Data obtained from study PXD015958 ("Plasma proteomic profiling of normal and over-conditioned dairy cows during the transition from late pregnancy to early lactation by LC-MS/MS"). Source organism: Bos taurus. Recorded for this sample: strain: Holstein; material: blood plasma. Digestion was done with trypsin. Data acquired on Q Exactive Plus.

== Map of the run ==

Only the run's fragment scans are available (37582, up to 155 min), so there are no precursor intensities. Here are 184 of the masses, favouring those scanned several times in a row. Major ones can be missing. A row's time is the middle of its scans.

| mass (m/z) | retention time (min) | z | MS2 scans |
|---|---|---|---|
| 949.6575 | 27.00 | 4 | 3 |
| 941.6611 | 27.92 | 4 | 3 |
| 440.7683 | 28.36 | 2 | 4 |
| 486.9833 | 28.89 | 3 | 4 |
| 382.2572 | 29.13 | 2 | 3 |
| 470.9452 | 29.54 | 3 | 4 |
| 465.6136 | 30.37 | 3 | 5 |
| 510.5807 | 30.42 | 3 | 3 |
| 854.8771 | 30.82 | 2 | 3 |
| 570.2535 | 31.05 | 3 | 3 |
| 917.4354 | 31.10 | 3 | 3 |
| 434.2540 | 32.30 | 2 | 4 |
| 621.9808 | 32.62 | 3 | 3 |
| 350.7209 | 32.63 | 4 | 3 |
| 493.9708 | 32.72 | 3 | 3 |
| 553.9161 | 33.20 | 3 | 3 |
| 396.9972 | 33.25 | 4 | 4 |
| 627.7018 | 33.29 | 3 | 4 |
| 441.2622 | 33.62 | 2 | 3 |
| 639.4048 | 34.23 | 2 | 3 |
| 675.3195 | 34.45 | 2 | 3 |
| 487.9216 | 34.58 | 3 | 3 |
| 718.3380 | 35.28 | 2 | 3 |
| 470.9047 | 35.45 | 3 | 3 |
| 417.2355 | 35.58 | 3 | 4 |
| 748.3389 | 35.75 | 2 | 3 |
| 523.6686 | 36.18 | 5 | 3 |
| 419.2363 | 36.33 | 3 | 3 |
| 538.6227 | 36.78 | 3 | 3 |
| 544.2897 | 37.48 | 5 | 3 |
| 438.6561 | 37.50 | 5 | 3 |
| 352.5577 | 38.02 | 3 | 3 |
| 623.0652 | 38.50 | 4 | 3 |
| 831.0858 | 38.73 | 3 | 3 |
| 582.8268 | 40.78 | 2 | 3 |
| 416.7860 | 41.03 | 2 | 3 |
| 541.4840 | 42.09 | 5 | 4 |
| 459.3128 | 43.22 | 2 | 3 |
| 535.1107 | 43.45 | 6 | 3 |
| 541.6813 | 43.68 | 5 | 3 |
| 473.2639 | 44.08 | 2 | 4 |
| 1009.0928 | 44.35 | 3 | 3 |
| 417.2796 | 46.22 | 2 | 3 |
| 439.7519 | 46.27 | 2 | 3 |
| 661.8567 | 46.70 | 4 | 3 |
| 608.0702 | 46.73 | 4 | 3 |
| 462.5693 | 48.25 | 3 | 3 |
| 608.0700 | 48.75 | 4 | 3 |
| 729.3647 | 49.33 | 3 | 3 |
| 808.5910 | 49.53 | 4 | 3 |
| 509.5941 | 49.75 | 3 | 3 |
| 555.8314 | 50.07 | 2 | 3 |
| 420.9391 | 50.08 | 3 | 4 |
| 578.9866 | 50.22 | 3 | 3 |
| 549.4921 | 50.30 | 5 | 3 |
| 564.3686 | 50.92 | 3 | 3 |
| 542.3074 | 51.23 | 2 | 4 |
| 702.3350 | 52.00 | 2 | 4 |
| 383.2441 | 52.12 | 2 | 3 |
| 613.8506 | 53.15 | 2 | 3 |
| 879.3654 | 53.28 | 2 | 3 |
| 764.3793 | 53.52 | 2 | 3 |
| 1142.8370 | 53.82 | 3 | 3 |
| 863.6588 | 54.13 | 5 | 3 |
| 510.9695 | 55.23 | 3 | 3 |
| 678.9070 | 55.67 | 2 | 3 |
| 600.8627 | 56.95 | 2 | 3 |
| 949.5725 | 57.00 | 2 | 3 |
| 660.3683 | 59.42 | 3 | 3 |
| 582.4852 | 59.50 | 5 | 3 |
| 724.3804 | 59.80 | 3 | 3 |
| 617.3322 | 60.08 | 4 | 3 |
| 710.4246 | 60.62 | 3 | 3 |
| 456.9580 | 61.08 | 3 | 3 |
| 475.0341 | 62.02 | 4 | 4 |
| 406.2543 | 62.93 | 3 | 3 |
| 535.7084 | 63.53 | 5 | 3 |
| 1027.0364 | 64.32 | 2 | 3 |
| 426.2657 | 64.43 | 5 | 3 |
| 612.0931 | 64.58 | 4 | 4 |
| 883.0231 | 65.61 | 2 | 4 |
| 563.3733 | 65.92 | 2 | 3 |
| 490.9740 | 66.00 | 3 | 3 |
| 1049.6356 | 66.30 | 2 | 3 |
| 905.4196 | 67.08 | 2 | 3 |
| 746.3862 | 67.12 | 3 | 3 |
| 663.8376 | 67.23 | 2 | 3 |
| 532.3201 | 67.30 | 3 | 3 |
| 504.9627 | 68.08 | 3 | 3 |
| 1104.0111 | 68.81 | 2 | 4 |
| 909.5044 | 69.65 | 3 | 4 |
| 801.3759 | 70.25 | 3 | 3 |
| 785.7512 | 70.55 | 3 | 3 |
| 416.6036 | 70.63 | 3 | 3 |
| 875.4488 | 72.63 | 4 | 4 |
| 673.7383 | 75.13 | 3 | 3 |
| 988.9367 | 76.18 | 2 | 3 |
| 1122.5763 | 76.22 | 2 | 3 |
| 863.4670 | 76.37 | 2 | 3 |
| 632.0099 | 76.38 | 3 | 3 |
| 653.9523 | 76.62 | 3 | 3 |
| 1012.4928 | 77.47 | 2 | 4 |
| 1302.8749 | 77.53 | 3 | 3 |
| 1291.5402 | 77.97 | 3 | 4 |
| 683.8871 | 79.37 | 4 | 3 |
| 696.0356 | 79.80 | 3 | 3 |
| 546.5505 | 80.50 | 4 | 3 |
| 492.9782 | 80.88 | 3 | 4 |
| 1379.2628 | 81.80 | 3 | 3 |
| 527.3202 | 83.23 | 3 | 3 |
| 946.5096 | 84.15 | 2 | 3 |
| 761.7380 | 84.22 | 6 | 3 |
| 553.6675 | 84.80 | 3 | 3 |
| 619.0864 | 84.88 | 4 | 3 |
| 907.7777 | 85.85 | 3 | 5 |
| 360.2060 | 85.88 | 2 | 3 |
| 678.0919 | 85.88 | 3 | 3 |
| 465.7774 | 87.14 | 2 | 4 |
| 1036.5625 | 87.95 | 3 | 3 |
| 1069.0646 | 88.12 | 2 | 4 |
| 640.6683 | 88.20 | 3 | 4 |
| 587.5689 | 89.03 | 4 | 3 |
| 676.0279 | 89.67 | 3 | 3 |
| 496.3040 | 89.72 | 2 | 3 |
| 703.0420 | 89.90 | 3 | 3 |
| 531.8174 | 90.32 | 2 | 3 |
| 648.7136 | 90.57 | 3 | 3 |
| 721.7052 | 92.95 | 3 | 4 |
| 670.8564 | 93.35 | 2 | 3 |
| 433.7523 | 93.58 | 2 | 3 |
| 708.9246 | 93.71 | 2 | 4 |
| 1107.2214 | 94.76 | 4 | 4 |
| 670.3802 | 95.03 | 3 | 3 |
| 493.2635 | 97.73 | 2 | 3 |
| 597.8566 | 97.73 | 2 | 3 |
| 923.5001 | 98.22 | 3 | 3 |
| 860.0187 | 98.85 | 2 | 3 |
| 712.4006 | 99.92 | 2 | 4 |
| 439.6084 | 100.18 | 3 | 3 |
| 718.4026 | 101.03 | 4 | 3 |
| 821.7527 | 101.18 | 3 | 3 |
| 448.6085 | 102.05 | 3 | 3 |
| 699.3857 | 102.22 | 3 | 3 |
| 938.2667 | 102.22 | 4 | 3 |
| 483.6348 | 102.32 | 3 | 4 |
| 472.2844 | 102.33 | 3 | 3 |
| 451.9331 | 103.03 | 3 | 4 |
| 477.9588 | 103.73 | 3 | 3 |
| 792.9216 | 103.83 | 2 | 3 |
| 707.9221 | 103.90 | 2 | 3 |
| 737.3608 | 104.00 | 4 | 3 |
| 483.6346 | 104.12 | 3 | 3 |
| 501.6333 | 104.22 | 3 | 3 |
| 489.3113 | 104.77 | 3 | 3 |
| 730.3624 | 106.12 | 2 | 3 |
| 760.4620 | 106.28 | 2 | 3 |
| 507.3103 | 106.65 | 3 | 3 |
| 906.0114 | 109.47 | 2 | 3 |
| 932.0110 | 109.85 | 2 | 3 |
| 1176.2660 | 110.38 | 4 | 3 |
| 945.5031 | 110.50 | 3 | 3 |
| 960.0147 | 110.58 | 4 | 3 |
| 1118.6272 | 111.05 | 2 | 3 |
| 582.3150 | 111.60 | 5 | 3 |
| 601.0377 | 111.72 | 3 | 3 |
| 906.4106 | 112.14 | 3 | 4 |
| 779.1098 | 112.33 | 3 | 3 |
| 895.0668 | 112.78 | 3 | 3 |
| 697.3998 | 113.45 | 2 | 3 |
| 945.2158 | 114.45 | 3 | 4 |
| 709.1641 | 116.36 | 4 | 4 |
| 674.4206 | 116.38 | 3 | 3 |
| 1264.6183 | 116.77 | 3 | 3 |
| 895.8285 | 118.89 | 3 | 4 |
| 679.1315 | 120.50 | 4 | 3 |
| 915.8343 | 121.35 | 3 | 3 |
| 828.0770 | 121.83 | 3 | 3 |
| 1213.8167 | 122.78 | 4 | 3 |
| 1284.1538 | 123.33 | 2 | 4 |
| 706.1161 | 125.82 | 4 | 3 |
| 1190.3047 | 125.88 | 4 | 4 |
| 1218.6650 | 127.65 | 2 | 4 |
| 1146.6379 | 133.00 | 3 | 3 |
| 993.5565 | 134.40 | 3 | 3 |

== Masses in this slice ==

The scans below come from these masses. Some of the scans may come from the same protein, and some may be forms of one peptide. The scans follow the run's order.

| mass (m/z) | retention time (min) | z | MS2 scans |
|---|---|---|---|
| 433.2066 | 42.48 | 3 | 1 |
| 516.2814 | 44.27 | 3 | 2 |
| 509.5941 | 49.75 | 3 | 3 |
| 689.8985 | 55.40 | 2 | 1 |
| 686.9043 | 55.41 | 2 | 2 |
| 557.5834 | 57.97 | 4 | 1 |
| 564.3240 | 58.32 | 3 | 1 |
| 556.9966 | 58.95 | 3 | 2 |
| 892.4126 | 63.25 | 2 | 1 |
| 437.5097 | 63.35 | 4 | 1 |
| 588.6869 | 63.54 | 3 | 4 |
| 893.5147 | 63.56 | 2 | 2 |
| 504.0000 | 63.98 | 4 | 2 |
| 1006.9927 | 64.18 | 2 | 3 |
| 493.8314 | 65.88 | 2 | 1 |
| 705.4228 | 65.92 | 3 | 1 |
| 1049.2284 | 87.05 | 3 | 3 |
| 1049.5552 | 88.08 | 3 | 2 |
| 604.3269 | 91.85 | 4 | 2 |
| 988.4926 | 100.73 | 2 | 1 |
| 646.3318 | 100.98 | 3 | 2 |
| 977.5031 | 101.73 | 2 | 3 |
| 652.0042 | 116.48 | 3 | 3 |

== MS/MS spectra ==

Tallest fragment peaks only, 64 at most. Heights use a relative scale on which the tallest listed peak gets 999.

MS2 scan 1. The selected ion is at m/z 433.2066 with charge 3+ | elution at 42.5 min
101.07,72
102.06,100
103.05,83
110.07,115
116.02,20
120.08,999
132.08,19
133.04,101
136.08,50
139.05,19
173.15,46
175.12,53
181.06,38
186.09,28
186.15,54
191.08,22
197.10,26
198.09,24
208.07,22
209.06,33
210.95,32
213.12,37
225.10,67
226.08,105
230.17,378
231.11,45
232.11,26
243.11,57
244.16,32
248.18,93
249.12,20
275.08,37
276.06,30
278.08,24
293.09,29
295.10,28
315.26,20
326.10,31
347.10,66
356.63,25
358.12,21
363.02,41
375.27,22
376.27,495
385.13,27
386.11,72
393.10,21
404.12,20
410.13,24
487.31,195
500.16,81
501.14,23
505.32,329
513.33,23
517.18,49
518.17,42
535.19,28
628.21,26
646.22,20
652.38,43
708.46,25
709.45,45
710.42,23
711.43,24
Call: QNC[+57.0215]DQFEK[+229.1629], probability 0.99
From: Albumin (ALB, P02769)
Interpreted peaks: 376.27 y1+, 505.32 y2+, 652.38 y3+, 243.11 b2+, 518.17 b4+, 646.22 b5+, 487.31 y2-H2O+, 244.16 y2-H2O++, 225.10 b2-H2O+, 226.08 b2-NH3+, 385.13 b3-H2O+, 386.11 b3-NH3+, 500.16 b4-H2O+, 501.14 b4-NH3+, 628.21 b5-H2O+, 101.07 a1+, 275.08 int(NC[+57.0215]), 276.06 int(C[+57.0215]D), 404.12 int(C[+57.0215]DQ), 102.06 imm E, 120.08 imm F, 133.04 imm C(cam), 230.17 tag ion

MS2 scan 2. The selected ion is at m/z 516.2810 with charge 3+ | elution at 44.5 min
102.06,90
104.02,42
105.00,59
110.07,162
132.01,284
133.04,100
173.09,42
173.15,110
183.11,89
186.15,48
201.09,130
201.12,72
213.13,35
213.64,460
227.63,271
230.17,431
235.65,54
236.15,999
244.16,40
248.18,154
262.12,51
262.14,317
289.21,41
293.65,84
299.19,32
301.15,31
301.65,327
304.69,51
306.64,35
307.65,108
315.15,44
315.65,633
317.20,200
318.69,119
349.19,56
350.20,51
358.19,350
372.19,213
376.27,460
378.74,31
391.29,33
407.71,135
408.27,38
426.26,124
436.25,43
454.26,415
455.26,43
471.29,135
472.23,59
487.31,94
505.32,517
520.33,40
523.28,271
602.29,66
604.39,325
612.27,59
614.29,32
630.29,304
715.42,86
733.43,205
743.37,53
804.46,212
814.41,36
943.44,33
Call: no peptide assigned

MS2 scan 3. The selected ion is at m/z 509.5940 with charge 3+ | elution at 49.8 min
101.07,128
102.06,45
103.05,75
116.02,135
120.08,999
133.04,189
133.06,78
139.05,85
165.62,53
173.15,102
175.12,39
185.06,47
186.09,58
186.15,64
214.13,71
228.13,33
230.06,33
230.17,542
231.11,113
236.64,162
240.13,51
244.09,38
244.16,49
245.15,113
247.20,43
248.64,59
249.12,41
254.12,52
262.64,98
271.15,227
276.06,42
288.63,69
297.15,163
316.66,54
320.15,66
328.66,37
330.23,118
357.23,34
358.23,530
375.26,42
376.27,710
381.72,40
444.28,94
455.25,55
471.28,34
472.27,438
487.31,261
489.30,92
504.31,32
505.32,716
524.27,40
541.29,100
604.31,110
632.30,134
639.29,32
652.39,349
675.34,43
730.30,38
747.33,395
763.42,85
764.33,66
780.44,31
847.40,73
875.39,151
Relative to scan 1, this peptide measures about 229.16 Da heavier. The peaks in common include that scan's y1+, y2+ and y3+. Shifted by that mass: that scan's b2+ to 472.27, b4+ to 747.33, b5+ to 875.39.
Call: [+229.1629]-QNC[+57.0215]DQFEK[+229.1629], probability 0.99
From: Albumin (ALB, P02769)
Interpreted peaks: 376.27 y1+, 505.32 y2+, 652.39 y3+, 780.44 y4+, 358.23 b1+, 472.27 b2+, 632.30 b3+, 747.33 b4+, 875.39 b5+, 487.31 y2-H2O+, 244.16 y2-H2O++, 763.42 y4-NH3+, 381.72 y4-H2O++, 455.25 b2-NH3+, 730.30 b4-NH3+, 330.23 a1+, 444.28 a2+, 604.31 a3+, 847.40 a5+, 244.09 int(DQ), 276.06 int(C[+57.0215]D), 101.07 imm Q, 102.06 imm E, 120.08 imm F, 133.04 imm C(cam), 230.17 tag ion

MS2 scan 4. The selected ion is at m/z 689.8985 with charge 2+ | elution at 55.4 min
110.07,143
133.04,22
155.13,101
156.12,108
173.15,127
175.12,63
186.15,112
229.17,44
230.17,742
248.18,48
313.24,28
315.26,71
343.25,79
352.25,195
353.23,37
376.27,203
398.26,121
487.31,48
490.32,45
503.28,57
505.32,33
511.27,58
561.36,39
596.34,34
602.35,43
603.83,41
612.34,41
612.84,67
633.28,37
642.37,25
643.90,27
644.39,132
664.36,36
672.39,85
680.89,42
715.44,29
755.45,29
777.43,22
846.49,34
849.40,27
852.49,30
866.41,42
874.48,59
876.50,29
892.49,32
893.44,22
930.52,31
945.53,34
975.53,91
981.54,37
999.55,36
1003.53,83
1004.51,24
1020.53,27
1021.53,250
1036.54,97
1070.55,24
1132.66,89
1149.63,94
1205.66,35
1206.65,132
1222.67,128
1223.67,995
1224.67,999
Call: [+229.1629]-LC[+57.0215]VLHEK[+229.1629], carrying a sodium ion in place of a proton (+21.982 Da) at an undetermined site, probability 0.40
From: Albumin (ALB, P02769), if the peptide is right
Interpreted peaks: 376.27 y1+, 664.36 y3+, 777.43 y4+, 876.50 y5+, 1036.54 y6+, 343.25 b1+, 503.28 b2+, 602.35 b3+, 715.44 b4+, 852.49 b5+, 1003.53 b6+, 315.26 a1+, 975.53 a6+, 680.89 prec-H2O++, 110.07 imm H, 133.04 imm C(cam), 230.17 tag ion

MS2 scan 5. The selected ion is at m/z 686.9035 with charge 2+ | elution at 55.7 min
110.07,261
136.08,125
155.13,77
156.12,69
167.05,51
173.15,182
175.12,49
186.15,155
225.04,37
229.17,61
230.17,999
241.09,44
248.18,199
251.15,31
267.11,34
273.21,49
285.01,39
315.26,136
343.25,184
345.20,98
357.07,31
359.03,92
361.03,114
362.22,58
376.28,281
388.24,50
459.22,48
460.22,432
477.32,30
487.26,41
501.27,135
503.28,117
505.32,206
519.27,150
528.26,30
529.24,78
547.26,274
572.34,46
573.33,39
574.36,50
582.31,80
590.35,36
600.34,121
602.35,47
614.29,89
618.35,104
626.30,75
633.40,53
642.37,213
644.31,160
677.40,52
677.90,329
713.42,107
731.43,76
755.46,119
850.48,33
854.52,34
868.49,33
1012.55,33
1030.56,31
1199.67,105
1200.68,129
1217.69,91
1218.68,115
Call: unknown

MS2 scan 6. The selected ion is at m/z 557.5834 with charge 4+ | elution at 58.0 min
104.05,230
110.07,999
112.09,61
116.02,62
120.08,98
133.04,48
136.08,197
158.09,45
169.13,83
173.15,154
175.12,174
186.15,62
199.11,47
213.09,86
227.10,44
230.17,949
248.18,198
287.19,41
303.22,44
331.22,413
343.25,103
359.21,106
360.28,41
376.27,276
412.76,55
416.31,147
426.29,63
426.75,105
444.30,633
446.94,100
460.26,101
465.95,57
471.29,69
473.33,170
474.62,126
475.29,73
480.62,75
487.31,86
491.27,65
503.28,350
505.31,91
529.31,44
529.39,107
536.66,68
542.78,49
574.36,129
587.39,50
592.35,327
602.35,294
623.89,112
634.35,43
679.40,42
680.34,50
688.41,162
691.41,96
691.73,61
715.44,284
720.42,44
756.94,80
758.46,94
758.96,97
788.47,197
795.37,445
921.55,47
Call: [+229.1629]-LC[+57.0215]VLHEK[+229.1629]TPVSEK[+229.1629], probability 0.99
From: Albumin (ALB, P02769)
Interpreted peaks: 376.27 y1+, 505.31 y2+, 592.35 y3+, 691.41 y4+, 788.47 y5+, 623.89 y7++, 688.41 y8++, 756.94 y9++, 343.25 b1+, 503.28 b2+, 602.35 b3+, 715.44 b4+, 426.75 b5++, 491.27 b6++, 446.94 b7+++, 720.42 b8++, 480.62 b8+++, 487.31 y2-H2O+, 679.40 y8-H2O++, 475.29 a2+, 574.36 a3+, 199.11 int(TP), 110.07 imm H, 133.04 imm C(cam), 230.17 tag ion

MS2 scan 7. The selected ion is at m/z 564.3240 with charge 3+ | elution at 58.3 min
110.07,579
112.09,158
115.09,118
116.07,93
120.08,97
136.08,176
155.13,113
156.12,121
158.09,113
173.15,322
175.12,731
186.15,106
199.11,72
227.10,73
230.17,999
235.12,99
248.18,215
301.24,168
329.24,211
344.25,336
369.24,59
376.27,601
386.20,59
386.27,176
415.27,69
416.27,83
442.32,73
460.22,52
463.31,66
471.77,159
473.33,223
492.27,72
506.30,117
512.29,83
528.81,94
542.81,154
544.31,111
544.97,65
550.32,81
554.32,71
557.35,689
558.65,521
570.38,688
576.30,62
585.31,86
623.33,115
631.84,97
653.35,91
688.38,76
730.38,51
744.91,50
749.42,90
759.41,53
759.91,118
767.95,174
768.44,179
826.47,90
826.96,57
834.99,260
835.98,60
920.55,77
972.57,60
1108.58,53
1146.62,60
Call: unidentified

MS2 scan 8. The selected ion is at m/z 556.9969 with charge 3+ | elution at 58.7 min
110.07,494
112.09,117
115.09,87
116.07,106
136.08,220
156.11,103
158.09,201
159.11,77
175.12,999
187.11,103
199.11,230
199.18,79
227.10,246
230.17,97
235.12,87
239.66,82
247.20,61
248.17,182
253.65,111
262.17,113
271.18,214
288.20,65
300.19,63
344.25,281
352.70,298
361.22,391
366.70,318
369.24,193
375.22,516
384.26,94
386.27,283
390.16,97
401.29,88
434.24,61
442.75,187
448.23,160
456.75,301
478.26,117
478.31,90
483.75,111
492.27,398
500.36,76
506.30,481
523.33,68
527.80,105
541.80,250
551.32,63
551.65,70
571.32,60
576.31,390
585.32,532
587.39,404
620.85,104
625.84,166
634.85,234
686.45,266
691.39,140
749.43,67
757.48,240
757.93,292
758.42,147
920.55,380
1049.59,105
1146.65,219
Call: [+229.1629]-RHPEYAVSVLLR, probability 0.99
From: Albumin (ALB, P02769)
Interpreted peaks: 175.12 y1+, 288.20 y2+, 401.29 y3+, 500.36 y4+, 587.39 y5+, 686.45 y6+, 920.55 y8+, 1049.59 y9+, 1146.65 y10+, 386.27 b1+, 523.33 b2+, 262.17 b2++, 749.43 b4+, 375.22 b4++, 456.75 b5++, 492.27 b6++, 541.80 b7++, 585.32 b8++, 634.85 b9++, 691.39 b10++, 158.09 y1-NH3+, 271.18 y2-NH3+, 384.26 y3-NH3+, 506.30 b2-NH3+, 253.65 b2-NH3++, 366.70 b4-NH3++, 448.23 b5-NH3++, 483.75 b6-NH3++, 576.31 b8-H2O++, 625.84 b9-H2O++, 551.32 prec-NH3+++, 159.11 int(VS-CO), 187.11 int(VS), 199.11 int(PE-CO), 227.10 int(PE), 235.12 int(HP), 300.19 int(SVL), 390.16 int(PEY), 110.07 imm H, 112.09 imm R-NH3, 136.08 imm Y, 230.17 tag ion, 551.65 prec-NH3+++ isotope

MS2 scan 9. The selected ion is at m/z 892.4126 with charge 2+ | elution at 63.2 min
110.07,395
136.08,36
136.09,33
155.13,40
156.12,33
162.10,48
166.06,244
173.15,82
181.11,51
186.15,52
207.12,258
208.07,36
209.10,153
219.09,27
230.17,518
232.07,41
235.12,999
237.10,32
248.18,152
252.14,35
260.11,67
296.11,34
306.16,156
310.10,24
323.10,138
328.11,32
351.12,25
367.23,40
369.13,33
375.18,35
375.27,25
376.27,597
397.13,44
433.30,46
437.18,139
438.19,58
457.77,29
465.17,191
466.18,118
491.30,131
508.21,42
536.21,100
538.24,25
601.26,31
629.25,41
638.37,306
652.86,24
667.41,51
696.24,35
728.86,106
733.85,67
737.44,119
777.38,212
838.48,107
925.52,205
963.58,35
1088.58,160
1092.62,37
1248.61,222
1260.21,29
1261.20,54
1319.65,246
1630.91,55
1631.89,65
Call: DDPHAC[+57.0215]YSTVFDK[+229.1629], probability 0.99
From: Albumin (ALB, P02769)
Interpreted peaks: 376.27 y1+, 491.30 y2+, 638.37 y3+, 737.44 y4+, 838.48 y5+, 925.52 y6+, 1088.58 y7+, 1248.61 y8+, 1319.65 y9+, 728.86 y10++, 777.38 y11++, 328.11 b3+, 465.17 b4+, 536.21 b5+, 696.24 b6+, 310.10 b3-H2O+, 437.18 a4+, 508.21 a5+, 181.11 int(HA-CO), 207.12 int(PH-CO), 209.10 int(HA), 232.07 int(AC[+57.0215]), 235.12 int(PH), 306.16 int(PHA), 369.13 int(HAC[+57.0215]), 466.18 int(PHAC[+57.0215]), 629.25 int(PHAC[+57.0215]Y), 110.07 imm H, 136.08 imm Y, 230.17 tag ion

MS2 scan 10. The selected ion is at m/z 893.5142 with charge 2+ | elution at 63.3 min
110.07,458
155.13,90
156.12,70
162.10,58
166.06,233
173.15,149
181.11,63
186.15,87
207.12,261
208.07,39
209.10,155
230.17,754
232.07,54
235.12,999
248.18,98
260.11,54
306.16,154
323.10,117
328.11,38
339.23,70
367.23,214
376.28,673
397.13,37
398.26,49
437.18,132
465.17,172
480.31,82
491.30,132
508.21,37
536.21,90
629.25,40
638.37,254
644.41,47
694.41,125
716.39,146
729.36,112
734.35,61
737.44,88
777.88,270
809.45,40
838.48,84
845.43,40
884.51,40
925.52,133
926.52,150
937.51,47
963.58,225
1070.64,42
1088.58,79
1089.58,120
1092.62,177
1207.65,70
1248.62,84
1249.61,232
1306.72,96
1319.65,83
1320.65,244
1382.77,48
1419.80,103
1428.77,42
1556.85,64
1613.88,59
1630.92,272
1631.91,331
Call: [+229.1629]-HLVDEPQNLIK[+229.1629] and a sodium ion in place of a proton (+21.982 Da), position not fixed by the fragments, probability 0.90
From: Albumin (ALB, P02769)
Interpreted peaks: 376.28 y1+, 1092.62 y7+, 1207.65 y8+, 1306.72 y9+, 1419.80 y10+, 367.23 b1+, 480.31 b2+, 694.41 b4+, 845.43 b5+, 339.23 a1+, 884.51 prec-H2O++, 110.07 imm H, 230.17 tag ion

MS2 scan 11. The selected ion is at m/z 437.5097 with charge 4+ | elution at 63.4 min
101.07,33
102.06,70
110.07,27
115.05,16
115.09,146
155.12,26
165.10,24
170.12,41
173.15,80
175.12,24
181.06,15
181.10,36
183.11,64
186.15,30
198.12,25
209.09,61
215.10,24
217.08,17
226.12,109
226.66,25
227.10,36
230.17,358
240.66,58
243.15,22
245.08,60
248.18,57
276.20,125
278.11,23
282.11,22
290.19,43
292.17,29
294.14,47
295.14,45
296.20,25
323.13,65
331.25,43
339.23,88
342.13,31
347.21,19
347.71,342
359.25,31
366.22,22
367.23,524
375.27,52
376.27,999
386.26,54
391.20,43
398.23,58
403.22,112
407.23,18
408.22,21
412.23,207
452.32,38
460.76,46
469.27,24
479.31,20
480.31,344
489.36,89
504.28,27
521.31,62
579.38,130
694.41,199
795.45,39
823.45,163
Against scan 10, this peptide measures about 39.00 Da lighter. Recurring here: scan 10's b1+, b2+, b4+ and y1+.
Call: [+229.1629]-HLVDEPQN[-17.0265]LIK[+229.1629], probability 0.55; or [+229.1629]-HLVDEPQ[-17.0265]NLIK[+229.1629], probability 0.20
Too few site-determining ions to place the modification firmly.
From: Albumin (ALB, P02769), if the peptide is right
Interpreted peaks, taking the likeliest candidate: 376.27 y1+, 489.36 y2+, 367.23 b1+, 480.31 b2+, 240.66 b2++, 579.38 b3+, 290.19 b3++, 694.41 b4+, 347.71 b4++, 823.45 b5+, 412.23 b5++, 460.76 b6++, 359.25 y1-NH3+, 403.22 b5-H2O++, 339.23 a1+, 452.32 a2+, 795.45 a5+, 198.12 int(PQ-CO), 209.09 int(EP-H2O), 215.10 int(VD), 217.08 int(DE-CO), 226.12 int(PQ), 227.10 int(EP), 245.08 int(DE), 323.13 int(PQN[-17.0265]), 342.13 int(DEP), 101.07 imm Q, 102.06 imm E, 110.07 imm H, 230.17 tag ion

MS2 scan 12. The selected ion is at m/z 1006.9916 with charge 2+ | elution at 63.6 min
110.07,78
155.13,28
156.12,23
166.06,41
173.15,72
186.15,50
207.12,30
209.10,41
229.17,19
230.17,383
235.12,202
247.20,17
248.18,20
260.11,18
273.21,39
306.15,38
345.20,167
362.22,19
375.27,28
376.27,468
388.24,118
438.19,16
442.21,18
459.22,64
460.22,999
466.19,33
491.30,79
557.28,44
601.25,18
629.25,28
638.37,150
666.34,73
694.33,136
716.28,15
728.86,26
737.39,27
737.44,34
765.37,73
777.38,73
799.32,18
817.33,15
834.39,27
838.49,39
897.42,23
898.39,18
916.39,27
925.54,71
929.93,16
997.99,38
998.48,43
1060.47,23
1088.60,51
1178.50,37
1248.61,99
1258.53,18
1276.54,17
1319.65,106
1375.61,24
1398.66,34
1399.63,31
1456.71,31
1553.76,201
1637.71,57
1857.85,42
Against scan 9, the neutral mass is about 229.16 Da heavier. The peaks in common include scan 9's y2+, y3+, y4+, y5+, y8+, y9+, y10++ and y11++. Moved by the same mass: that scan's b3+ to 557.28, b4+ to 694.33, b5+ to 765.37.
Call: [+229.1629]-DDPHAC[+57.0215]YSTVFDK[+229.1629], probability 0.99
From: Albumin (ALB, P02769)
Interpreted peaks: 376.27 y1+, 491.30 y2+, 638.37 y3+, 737.44 y4+, 838.49 y5+, 1248.61 y8+, 1319.65 y9+, 1456.71 y10+, 728.86 y10++, 1553.76 y11+, 777.38 y11++, 345.20 b1+, 460.22 b2+, 557.28 b3+, 694.33 b4+, 765.37 b5+, 1276.54 b9+, 1375.61 b10+, 1637.71 b12+, 442.21 b2-H2O+, 1258.53 b9-H2O+, 666.34 a4+, 997.99 prec-H2O++, 998.48 prec-NH3++, 207.12 int(PH-CO), 209.10 int(HA), 235.12 int(PH), 306.15 int(PHA), 466.19 int(PHAC[+57.0215]), 629.25 int(PHAC[+57.0215]Y), 716.28 int(PHAC[+57.0215]YS), 110.07 imm H, 230.17 tag ion

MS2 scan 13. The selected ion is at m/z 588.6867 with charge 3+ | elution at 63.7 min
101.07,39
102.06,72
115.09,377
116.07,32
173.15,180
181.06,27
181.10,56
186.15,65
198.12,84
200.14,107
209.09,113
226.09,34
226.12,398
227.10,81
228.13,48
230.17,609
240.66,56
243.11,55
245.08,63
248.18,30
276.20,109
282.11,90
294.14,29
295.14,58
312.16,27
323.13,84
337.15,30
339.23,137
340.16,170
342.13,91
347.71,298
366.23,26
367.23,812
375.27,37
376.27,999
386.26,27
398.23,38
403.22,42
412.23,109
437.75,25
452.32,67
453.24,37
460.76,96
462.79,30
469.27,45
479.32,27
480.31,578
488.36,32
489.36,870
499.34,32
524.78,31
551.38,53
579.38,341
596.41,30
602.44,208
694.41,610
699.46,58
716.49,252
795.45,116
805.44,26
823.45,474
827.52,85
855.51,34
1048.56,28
Compared with scan 10, the neutral mass is about 21.98 Da lighter. The peaks in common include scan 10's b1+, b2+, b4+ and y1+. Shifted by that mass: that scan's b5+ to 823.45.
Call: [+229.1629]-HLVDEPQNLIK[+229.1629], probability 0.99
From: Albumin (ALB, P02769)
Interpreted peaks: 376.27 y1+, 489.36 y2+, 602.44 y3+, 716.49 y4+, 367.23 b1+, 480.31 b2+, 240.66 b2++, 579.38 b3+, 694.41 b4+, 347.71 b4++, 823.45 b5+, 412.23 b5++, 460.76 b6++, 1048.56 b7+, 524.78 b7++, 699.46 y4-NH3+, 827.52 y5-NH3+, 462.79 y6-NH3++, 805.44 b5-H2O+, 403.22 b5-H2O++, 339.23 a1+, 452.32 a2+, 551.38 a3+, 795.45 a5+, 198.12 int(PQ-CO), 200.14 int(NL-CO), 209.09 int(EP-H2O), 226.12 int(PQ), 227.10 int(EP), 228.13 int(NL), 243.11 int(QN), 245.08 int(DE), 340.16 int(PQN), 342.13 int(DEP), 453.24 int(PQNL), 101.07 imm Q, 102.06 imm E, 230.17 tag ion

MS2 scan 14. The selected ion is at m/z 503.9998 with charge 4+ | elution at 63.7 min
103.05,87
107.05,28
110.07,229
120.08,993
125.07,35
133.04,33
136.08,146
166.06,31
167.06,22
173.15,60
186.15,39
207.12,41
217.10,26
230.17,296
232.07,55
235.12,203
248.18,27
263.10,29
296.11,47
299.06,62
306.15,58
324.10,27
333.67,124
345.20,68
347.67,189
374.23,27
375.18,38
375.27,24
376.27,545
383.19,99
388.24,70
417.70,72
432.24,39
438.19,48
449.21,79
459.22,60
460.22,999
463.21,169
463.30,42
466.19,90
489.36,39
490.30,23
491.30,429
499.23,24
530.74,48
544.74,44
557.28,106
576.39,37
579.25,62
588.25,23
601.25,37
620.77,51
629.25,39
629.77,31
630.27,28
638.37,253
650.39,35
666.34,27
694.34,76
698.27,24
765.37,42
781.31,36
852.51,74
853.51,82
Same neutral mass as scan 12, at another charge and at about the same time. Shared peaks include scan 12's b1+, b2+, b3+, b4+, b5+, y1+, y2+ and y3+.
Call: [+229.1629]-DDPHAC[+57.0215]YSTVFDK[+229.1629], probability 0.99
From: Albumin (ALB, P02769)
Interpreted peaks: 376.27 y1+, 491.30 y2+, 638.37 y3+, 345.20 b1+, 460.22 b2+, 557.28 b3+, 694.34 b4+, 347.67 b4++, 765.37 b5+, 383.19 b5++, 463.21 b6++, 544.74 b7++, 588.25 b8++, 579.25 b8-H2O++, 629.77 b9-H2O++, 666.34 a4+, 207.12 int(PH-CO), 232.07 int(AC[+57.0215]), 235.12 int(PH), 263.10 int(FD), 296.11 int(C[+57.0215]Y-CO), 306.15 int(PHA), 324.10 int(C[+57.0215]Y), 466.19 int(PHAC[+57.0215]), 629.25 int(PHAC[+57.0215]Y), 110.07 imm H, 120.08 imm F, 133.04 imm C(cam), 136.08 imm Y, 230.17 tag ion

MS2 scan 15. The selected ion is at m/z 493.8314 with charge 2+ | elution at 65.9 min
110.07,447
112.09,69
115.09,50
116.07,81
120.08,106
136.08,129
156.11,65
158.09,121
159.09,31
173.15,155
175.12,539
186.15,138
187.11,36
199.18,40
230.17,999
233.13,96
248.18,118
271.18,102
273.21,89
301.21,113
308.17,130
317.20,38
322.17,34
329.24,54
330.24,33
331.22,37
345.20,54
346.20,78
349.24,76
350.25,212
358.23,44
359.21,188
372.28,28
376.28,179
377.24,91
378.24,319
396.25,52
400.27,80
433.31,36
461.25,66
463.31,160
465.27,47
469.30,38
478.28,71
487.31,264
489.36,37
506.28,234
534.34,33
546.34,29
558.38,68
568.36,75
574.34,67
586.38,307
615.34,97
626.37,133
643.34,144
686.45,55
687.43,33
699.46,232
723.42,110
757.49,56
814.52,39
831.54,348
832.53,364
Call: [+229.1629]-AVSVLLR, probability 0.98
From: Albumin (ALB, P02769)
Interpreted peaks: 175.12 y1+, 686.45 y6+, 301.21 b1+, 400.27 b2+, 487.31 b3+, 586.38 b4+, 699.46 b5+, 158.09 y1-NH3+, 271.18 y2-NH3+, 469.30 b3-H2O+, 568.36 b4-H2O+, 273.21 a1+, 372.28 a2+, 558.38 a4+, 112.09 imm R-NH3, 230.17 tag ion

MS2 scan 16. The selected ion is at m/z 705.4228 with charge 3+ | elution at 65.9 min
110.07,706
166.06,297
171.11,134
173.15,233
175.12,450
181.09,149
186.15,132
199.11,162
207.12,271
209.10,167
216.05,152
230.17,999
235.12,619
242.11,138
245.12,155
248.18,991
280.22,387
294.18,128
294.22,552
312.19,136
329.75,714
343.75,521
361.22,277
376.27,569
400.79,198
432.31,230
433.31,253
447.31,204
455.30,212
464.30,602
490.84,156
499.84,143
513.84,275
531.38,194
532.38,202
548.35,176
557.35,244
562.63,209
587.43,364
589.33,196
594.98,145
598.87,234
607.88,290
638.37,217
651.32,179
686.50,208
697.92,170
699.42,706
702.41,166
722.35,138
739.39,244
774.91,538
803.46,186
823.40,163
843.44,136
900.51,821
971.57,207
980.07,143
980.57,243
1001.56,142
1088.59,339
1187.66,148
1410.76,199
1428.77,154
Call: [+229.1629]-K[+229.1629]VP[+15.9949]QVSTPTLVEVSR, probability 0.75
From: Albumin (ALB, P02769), if the peptide is right
Interpreted peaks: 175.12 y1+, 361.22 y3+, 589.33 y5+, 702.41 y6+, 803.46 y7+, 900.51 y8+, 1001.56 y9+, 1088.59 y10+, 1187.66 y11+, 1428.77 y13+, 587.43 b1+, 294.22 b1++, 686.50 b2+, 343.75 b2++, 464.30 b4++, 513.84 b5++, 557.35 b6++, 607.88 b7++, 245.12 y2-NH3+, 1410.76 y13-H2O+, 455.30 b4-H2O++, 548.35 b6-H2O++, 598.87 b7-H2O++, 697.92 b9-H2O++, 699.42 prec-H2O+++, 171.11 int(TP-CO), 181.09 int(TP-H2O), 199.11 int(TP), 242.11 int(P[+15.9949]Q), 294.18 int(PTL-H2O), 312.19 int(PTL), 230.17 tag ion

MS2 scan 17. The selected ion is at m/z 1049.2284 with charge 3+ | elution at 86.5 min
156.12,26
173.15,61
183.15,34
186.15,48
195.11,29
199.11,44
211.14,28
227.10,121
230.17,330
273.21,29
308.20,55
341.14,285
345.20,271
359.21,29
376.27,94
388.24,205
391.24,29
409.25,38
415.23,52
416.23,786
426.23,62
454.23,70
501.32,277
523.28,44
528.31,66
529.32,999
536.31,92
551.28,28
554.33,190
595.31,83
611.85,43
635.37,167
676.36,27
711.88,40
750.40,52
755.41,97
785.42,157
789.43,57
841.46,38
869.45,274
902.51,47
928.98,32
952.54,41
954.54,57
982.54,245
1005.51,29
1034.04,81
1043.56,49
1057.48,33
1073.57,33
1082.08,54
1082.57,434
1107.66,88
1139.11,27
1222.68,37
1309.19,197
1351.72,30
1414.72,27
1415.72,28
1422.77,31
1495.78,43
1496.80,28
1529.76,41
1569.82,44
Call: [+229.1629]-DAIPENLPPLTADFAEDK[+229.1629]DVC[+57.0215]K[+229.1629], probability 0.99
From: Albumin (ALB, P02769)
Interpreted peaks: 376.27 y1+, 536.31 y2+, 635.37 y3+, 750.40 y4+, 1107.66 y5+, 554.33 y5++, 1222.68 y6+, 611.85 y6++, 1351.72 y7+, 676.36 y7++, 1422.77 y8+, 711.88 y8++, 1569.82 y9+, 785.42 y9++, 928.98 y12++, 1034.04 y14++, 1082.57 y15++, 1139.11 y16++, 1309.19 y19++, 345.20 b1+, 416.23 b2+, 529.32 b3+, 755.41 b5+, 869.45 b6+, 982.54 b7+, 1073.57 y15-H2O++, 388.24 a2+, 501.32 a3+, 841.46 a6+, 954.54 a7+, 1043.56 prec-NH3+++, 183.15 int(IP-CO), 195.11 int(PP), 199.11 int(PE-CO), 211.14 int(IP), 227.10 int(PE), 308.20 int(LPP), 341.14 int(PEN), 454.23 int(IPEN), 551.28 int(PENLP), 595.31 int(PPLTAD), 230.17 tag ion

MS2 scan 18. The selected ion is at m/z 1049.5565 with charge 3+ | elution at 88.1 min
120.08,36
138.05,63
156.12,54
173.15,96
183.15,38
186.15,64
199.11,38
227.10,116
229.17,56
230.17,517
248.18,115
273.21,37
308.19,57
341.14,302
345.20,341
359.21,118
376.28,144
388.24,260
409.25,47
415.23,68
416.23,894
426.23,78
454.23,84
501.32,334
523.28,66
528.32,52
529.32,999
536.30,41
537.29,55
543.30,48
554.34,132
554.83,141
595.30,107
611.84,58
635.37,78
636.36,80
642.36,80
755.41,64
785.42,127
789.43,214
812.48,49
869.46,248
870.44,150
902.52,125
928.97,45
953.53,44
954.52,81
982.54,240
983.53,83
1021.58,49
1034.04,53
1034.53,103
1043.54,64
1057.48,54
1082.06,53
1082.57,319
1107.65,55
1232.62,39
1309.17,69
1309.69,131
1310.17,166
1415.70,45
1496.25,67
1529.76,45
Against scan 17, this peptide measures about 0.98 Da heavier. Recurring here: scan 17's y3+, y5+, y5++, y6++, y9++, y12++, y14++ and y15++. Moved by the same mass, divided by the ion's charge: scan 17's b6+ to 870.44, b7+ to 983.53, y19++ to 1309.69.
Call: [+229.1629]-DAIPEN[+0.9840]LPPLTADFAEDK[+229.1629]DVC[+57.0215]K[+229.1629], probability 0.55; or [+229.1629]-DAIPENLPPLTADFAEDK[+229.1629]DVC[+57.0215]K[+229.1629] isolated at M+1, probability 0.40
The extra dalton could be deamidation or an isotope peak.
From: Albumin (ALB, P02769)
Interpreted peaks, taking the likeliest candidate: 376.28 y1+, 536.30 y2+, 635.37 y3+, 1107.65 y5+, 554.34 y5++, 611.84 y6++, 785.42 y9++, 928.97 y12++, 1034.04 y14++, 1082.57 y15++, 1309.69 y19++, 345.20 b1+, 416.23 b2+, 529.32 b3+, 755.41 b5+, 870.44 b6+, 983.53 b7+, 869.46 y11-H2O++, 388.24 a2+, 501.32 a3+, 1043.54 prec-H2O+++, 199.11 int(PE-CO), 227.10 int(PE), 308.19 int(LPP), 409.25 int(PPLT), 595.30 int(PPLTAD), 120.08 imm F, 230.17 tag ion

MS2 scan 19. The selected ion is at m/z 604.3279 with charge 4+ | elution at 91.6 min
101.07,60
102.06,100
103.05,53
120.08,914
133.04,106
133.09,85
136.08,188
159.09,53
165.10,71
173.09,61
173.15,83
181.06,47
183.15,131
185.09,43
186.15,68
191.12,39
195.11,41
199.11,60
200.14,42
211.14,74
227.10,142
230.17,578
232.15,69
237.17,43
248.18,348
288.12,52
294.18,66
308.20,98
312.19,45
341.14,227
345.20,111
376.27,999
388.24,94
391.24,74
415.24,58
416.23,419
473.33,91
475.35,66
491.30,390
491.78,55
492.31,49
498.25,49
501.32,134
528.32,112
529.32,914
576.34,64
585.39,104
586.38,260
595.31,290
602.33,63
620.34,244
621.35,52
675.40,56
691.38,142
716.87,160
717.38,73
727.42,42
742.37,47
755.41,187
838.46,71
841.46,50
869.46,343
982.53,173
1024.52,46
Against scan 17, the neutral mass is about 731.38 Da lighter. The peaks in common include that scan's b1+, b2+, b3+, b5+, b6+, b7+ and y1+. Moved by the same mass, divided by the ion's charge: scan 17's y6+ to 491.30 (y2+ here), y7+ to 620.34 (y3+ here), y8+ to 691.38 (y4+ here), y9+ to 838.46 (y5+ here), y15++ to 716.87 (y11++ here).
Call: [+229.1629]-DAIPENLPPLTADFAEDK[+229.1629], probability 0.99
From: Albumin (ALB, P02769)
Interpreted peaks: 376.27 y1+, 491.30 y2+, 620.34 y3+, 691.38 y4+, 838.46 y5+, 1024.52 y7+, 716.87 y11++, 345.20 b1+, 416.23 b2+, 529.32 b3+, 755.41 b5+, 869.46 b6+, 982.53 b7+, 602.33 y3-H2O+, 388.24 a2+, 501.32 a3+, 727.42 a5+, 841.46 a6+, 173.09 int(TA), 183.15 int(IP-CO), 195.11 int(PP), 199.11 int(PE-CO), 211.14 int(IP), 227.10 int(PE), 294.18 int(PLT-H2O), 308.20 int(LPP), 312.19 int(PLT), 341.14 int(PEN), 498.25 int(PLTAD), 595.31 int(PPLTAD), 102.06 imm E, 120.08 imm F, 230.17 tag ion

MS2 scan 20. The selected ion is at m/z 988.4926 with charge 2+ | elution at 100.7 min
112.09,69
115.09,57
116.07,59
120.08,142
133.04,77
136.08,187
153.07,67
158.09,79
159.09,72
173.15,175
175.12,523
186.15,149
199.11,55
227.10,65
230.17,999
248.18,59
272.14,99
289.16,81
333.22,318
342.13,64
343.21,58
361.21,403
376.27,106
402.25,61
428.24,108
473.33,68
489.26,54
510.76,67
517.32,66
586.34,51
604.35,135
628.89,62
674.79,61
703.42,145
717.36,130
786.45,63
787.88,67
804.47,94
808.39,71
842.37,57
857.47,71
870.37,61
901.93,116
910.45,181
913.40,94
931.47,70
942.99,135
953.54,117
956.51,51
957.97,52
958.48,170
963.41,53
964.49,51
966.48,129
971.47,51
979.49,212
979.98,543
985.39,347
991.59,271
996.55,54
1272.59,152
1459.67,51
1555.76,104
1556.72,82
Call: [+229.1629]-MPC[+57.0215]TEDYLSLILNR, carrying a sodium ion in place of a proton (+21.982 Da) at an undetermined site, probability 0.40
From: Albumin (ALB, P02769), if the peptide is right
Interpreted peaks: 175.12 y1+, 289.16 y2+, 402.25 y3+, 991.59 y8+, 808.39 y13++, 361.21 b1+, 870.37 b5+, 985.39 b6+, 158.09 y1-NH3+, 272.14 y2-NH3+, 1556.72 b11-H2O+, 333.22 a1+, 842.37 a5+, 979.49 prec-H2O++, 979.98 prec-NH3++, 112.09 imm R-NH3, 133.04 imm C(cam), 136.08 imm Y, 230.17 tag ion

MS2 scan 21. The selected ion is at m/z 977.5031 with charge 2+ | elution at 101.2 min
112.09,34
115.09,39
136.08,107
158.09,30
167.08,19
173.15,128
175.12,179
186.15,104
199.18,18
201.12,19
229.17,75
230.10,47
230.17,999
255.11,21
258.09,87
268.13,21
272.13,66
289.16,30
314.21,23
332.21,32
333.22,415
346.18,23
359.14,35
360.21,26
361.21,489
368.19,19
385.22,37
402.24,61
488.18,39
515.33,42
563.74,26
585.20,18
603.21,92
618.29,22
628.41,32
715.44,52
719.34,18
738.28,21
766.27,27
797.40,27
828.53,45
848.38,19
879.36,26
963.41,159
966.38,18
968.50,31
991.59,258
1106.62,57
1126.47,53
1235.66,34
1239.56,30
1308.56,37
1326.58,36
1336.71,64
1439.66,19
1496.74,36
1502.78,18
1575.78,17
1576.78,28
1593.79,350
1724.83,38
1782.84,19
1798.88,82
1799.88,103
Call: [+229.1629]-MPC[+57.0215]TEDYLSLILNR, probability 0.99
From: Albumin (ALB, P02769)
Interpreted peaks: 175.12 y1+, 289.16 y2+, 402.24 y3+, 515.33 y4+, 628.41 y5+, 715.44 y6+, 828.53 y7+, 991.59 y8+, 1106.62 y9+, 1235.66 y10+, 1336.71 y11+, 1496.74 y12+, 1593.79 y13+, 797.40 y13++, 361.21 b1+, 618.29 b3+, 719.34 b4+, 848.38 b5+, 963.41 b6+, 1126.47 b7+, 1239.56 b8+, 1326.58 b9+, 1439.66 b10+, 158.09 y1-NH3+, 272.13 y2-NH3+, 385.22 y3-NH3+, 1575.78 y13-H2O+, 1576.78 y13-NH3+, 1308.56 b9-H2O+, 333.22 a1+, 968.50 prec-H2O++, 201.12 int(LS), 230.10 int(PC[+57.0215]-CO), 258.09 int(PC[+57.0215]), 314.21 int(LSL), 359.14 int(PC[+57.0215]T), 488.18 int(PC[+57.0215]TE), 603.21 int(PC[+57.0215]TED), 766.27 int(PC[+57.0215]TEDY), 112.09 imm R-NH3, 136.08 imm Y, 230.17 tag ion

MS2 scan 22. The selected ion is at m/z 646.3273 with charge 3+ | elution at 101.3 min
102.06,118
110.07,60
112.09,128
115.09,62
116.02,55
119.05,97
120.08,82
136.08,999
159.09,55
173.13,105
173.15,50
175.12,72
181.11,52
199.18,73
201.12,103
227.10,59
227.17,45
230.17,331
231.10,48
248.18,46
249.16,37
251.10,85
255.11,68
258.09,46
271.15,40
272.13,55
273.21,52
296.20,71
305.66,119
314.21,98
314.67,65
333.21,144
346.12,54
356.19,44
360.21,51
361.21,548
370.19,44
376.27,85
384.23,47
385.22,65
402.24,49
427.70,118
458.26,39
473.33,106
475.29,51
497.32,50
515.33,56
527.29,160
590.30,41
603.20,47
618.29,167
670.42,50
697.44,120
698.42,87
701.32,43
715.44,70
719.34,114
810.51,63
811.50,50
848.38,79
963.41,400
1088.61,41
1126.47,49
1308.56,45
Call: not identified

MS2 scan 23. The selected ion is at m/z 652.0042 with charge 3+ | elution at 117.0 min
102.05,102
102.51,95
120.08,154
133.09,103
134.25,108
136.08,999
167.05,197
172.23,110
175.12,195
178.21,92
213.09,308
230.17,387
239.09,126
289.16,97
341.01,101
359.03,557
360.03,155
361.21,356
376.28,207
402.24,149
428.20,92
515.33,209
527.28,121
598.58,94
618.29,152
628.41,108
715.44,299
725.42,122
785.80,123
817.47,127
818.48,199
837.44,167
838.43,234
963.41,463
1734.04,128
The same neutral mass as scan 21, at another charge, but 16 min later. Recurring here: scan 21's b3+, b6+, y1+, y2+, y3+, y4+, y5+ and y6+.
Call: [+229.1629]-MPC[+57.0215]TEDYLSLILNR, probability 0.99
From: Albumin (ALB, P02769)
Interpreted peaks: 175.12 y1+, 289.16 y2+, 402.24 y3+, 515.33 y4+, 628.41 y5+, 715.44 y6+, 361.21 b1+, 618.29 b3+, 963.41 b6+, 102.05 imm E, 136.08 imm Y, 230.17 tag ion

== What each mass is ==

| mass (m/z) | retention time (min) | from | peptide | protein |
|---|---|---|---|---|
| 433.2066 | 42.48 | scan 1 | QNC[+57.0215]DQFEK[+229.1629] | ALB |
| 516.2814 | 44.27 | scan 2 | not assigned | - |
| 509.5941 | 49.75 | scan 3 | [+229.1629]-QNC[+57.0215]DQFEK[+229.1629] | ALB |
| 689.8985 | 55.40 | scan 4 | [+229.1629]-LC[+57.0215]VLHEK[+229.1629] and a sodium ion in place of a proton (+21.982 Da), position not fixed by the fragments (only a guess) | ALB, if the peptide is right |
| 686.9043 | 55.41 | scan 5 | not assigned | - |
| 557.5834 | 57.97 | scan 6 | [+229.1629]-LC[+57.0215]VLHEK[+229.1629]TPVSEK[+229.1629] | ALB |
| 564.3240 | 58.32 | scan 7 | not assigned | - |
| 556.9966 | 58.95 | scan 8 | [+229.1629]-RHPEYAVSVLLR | ALB |
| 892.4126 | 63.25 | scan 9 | DDPHAC[+57.0215]YSTVFDK[+229.1629] | ALB |
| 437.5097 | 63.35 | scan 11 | [+229.1629]-HLVDEPQN[-17.0265]LIK[+229.1629] (uncertain) | ALB, if the peptide is right |
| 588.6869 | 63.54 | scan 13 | [+229.1629]-HLVDEPQNLIK[+229.1629] | ALB |
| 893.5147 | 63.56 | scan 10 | [+229.1629]-HLVDEPQNLIK[+229.1629] plus a sodium ion in place of a proton (+21.982 Da), site not determined | ALB |
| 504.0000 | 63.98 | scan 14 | [+229.1629]-DDPHAC[+57.0215]YSTVFDK[+229.1629] | ALB |
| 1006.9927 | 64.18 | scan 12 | [+229.1629]-DDPHAC[+57.0215]YSTVFDK[+229.1629] | ALB |
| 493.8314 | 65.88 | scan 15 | [+229.1629]-AVSVLLR | ALB |
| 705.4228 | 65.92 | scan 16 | [+229.1629]-K[+229.1629]VP[+15.9949]QVSTPTLVEVSR (uncertain) | ALB, if the peptide is right |
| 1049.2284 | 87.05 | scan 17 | [+229.1629]-DAIPENLPPLTADFAEDK[+229.1629]DVC[+57.0215]K[+229.1629] | ALB |
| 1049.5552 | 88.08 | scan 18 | [+229.1629]-DAIPEN[+0.9840]LPPLTADFAEDK[+229.1629]DVC[+57.0215]K[+229.1629] (uncertain) | ALB |
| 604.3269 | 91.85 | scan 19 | [+229.1629]-DAIPENLPPLTADFAEDK[+229.1629] | ALB |
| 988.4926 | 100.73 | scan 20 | [+229.1629]-MPC[+57.0215]TEDYLSLILNR, carrying a sodium ion in place of a proton (+21.982 Da) at an undetermined site (only a guess) | ALB, if the peptide is right |
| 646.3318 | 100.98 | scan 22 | not assigned | - |
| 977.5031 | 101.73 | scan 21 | [+229.1629]-MPC[+57.0215]TEDYLSLILNR | ALB |
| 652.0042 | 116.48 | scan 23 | [+229.1629]-MPC[+57.0215]TEDYLSLILNR | ALB |

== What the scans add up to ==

- Scans 1, 3, 6, 8, 9, 10, 12, 13, 14, 15, 17, 18, 19, 21 and 23: 9 peptides of Albumin (ALB, P02769). These scans cover residues 319-340, 360-371, 387-399, 402-420 and 469-495 of its 607 residues. Scans 4, 11, 16 and 20 may belong here too.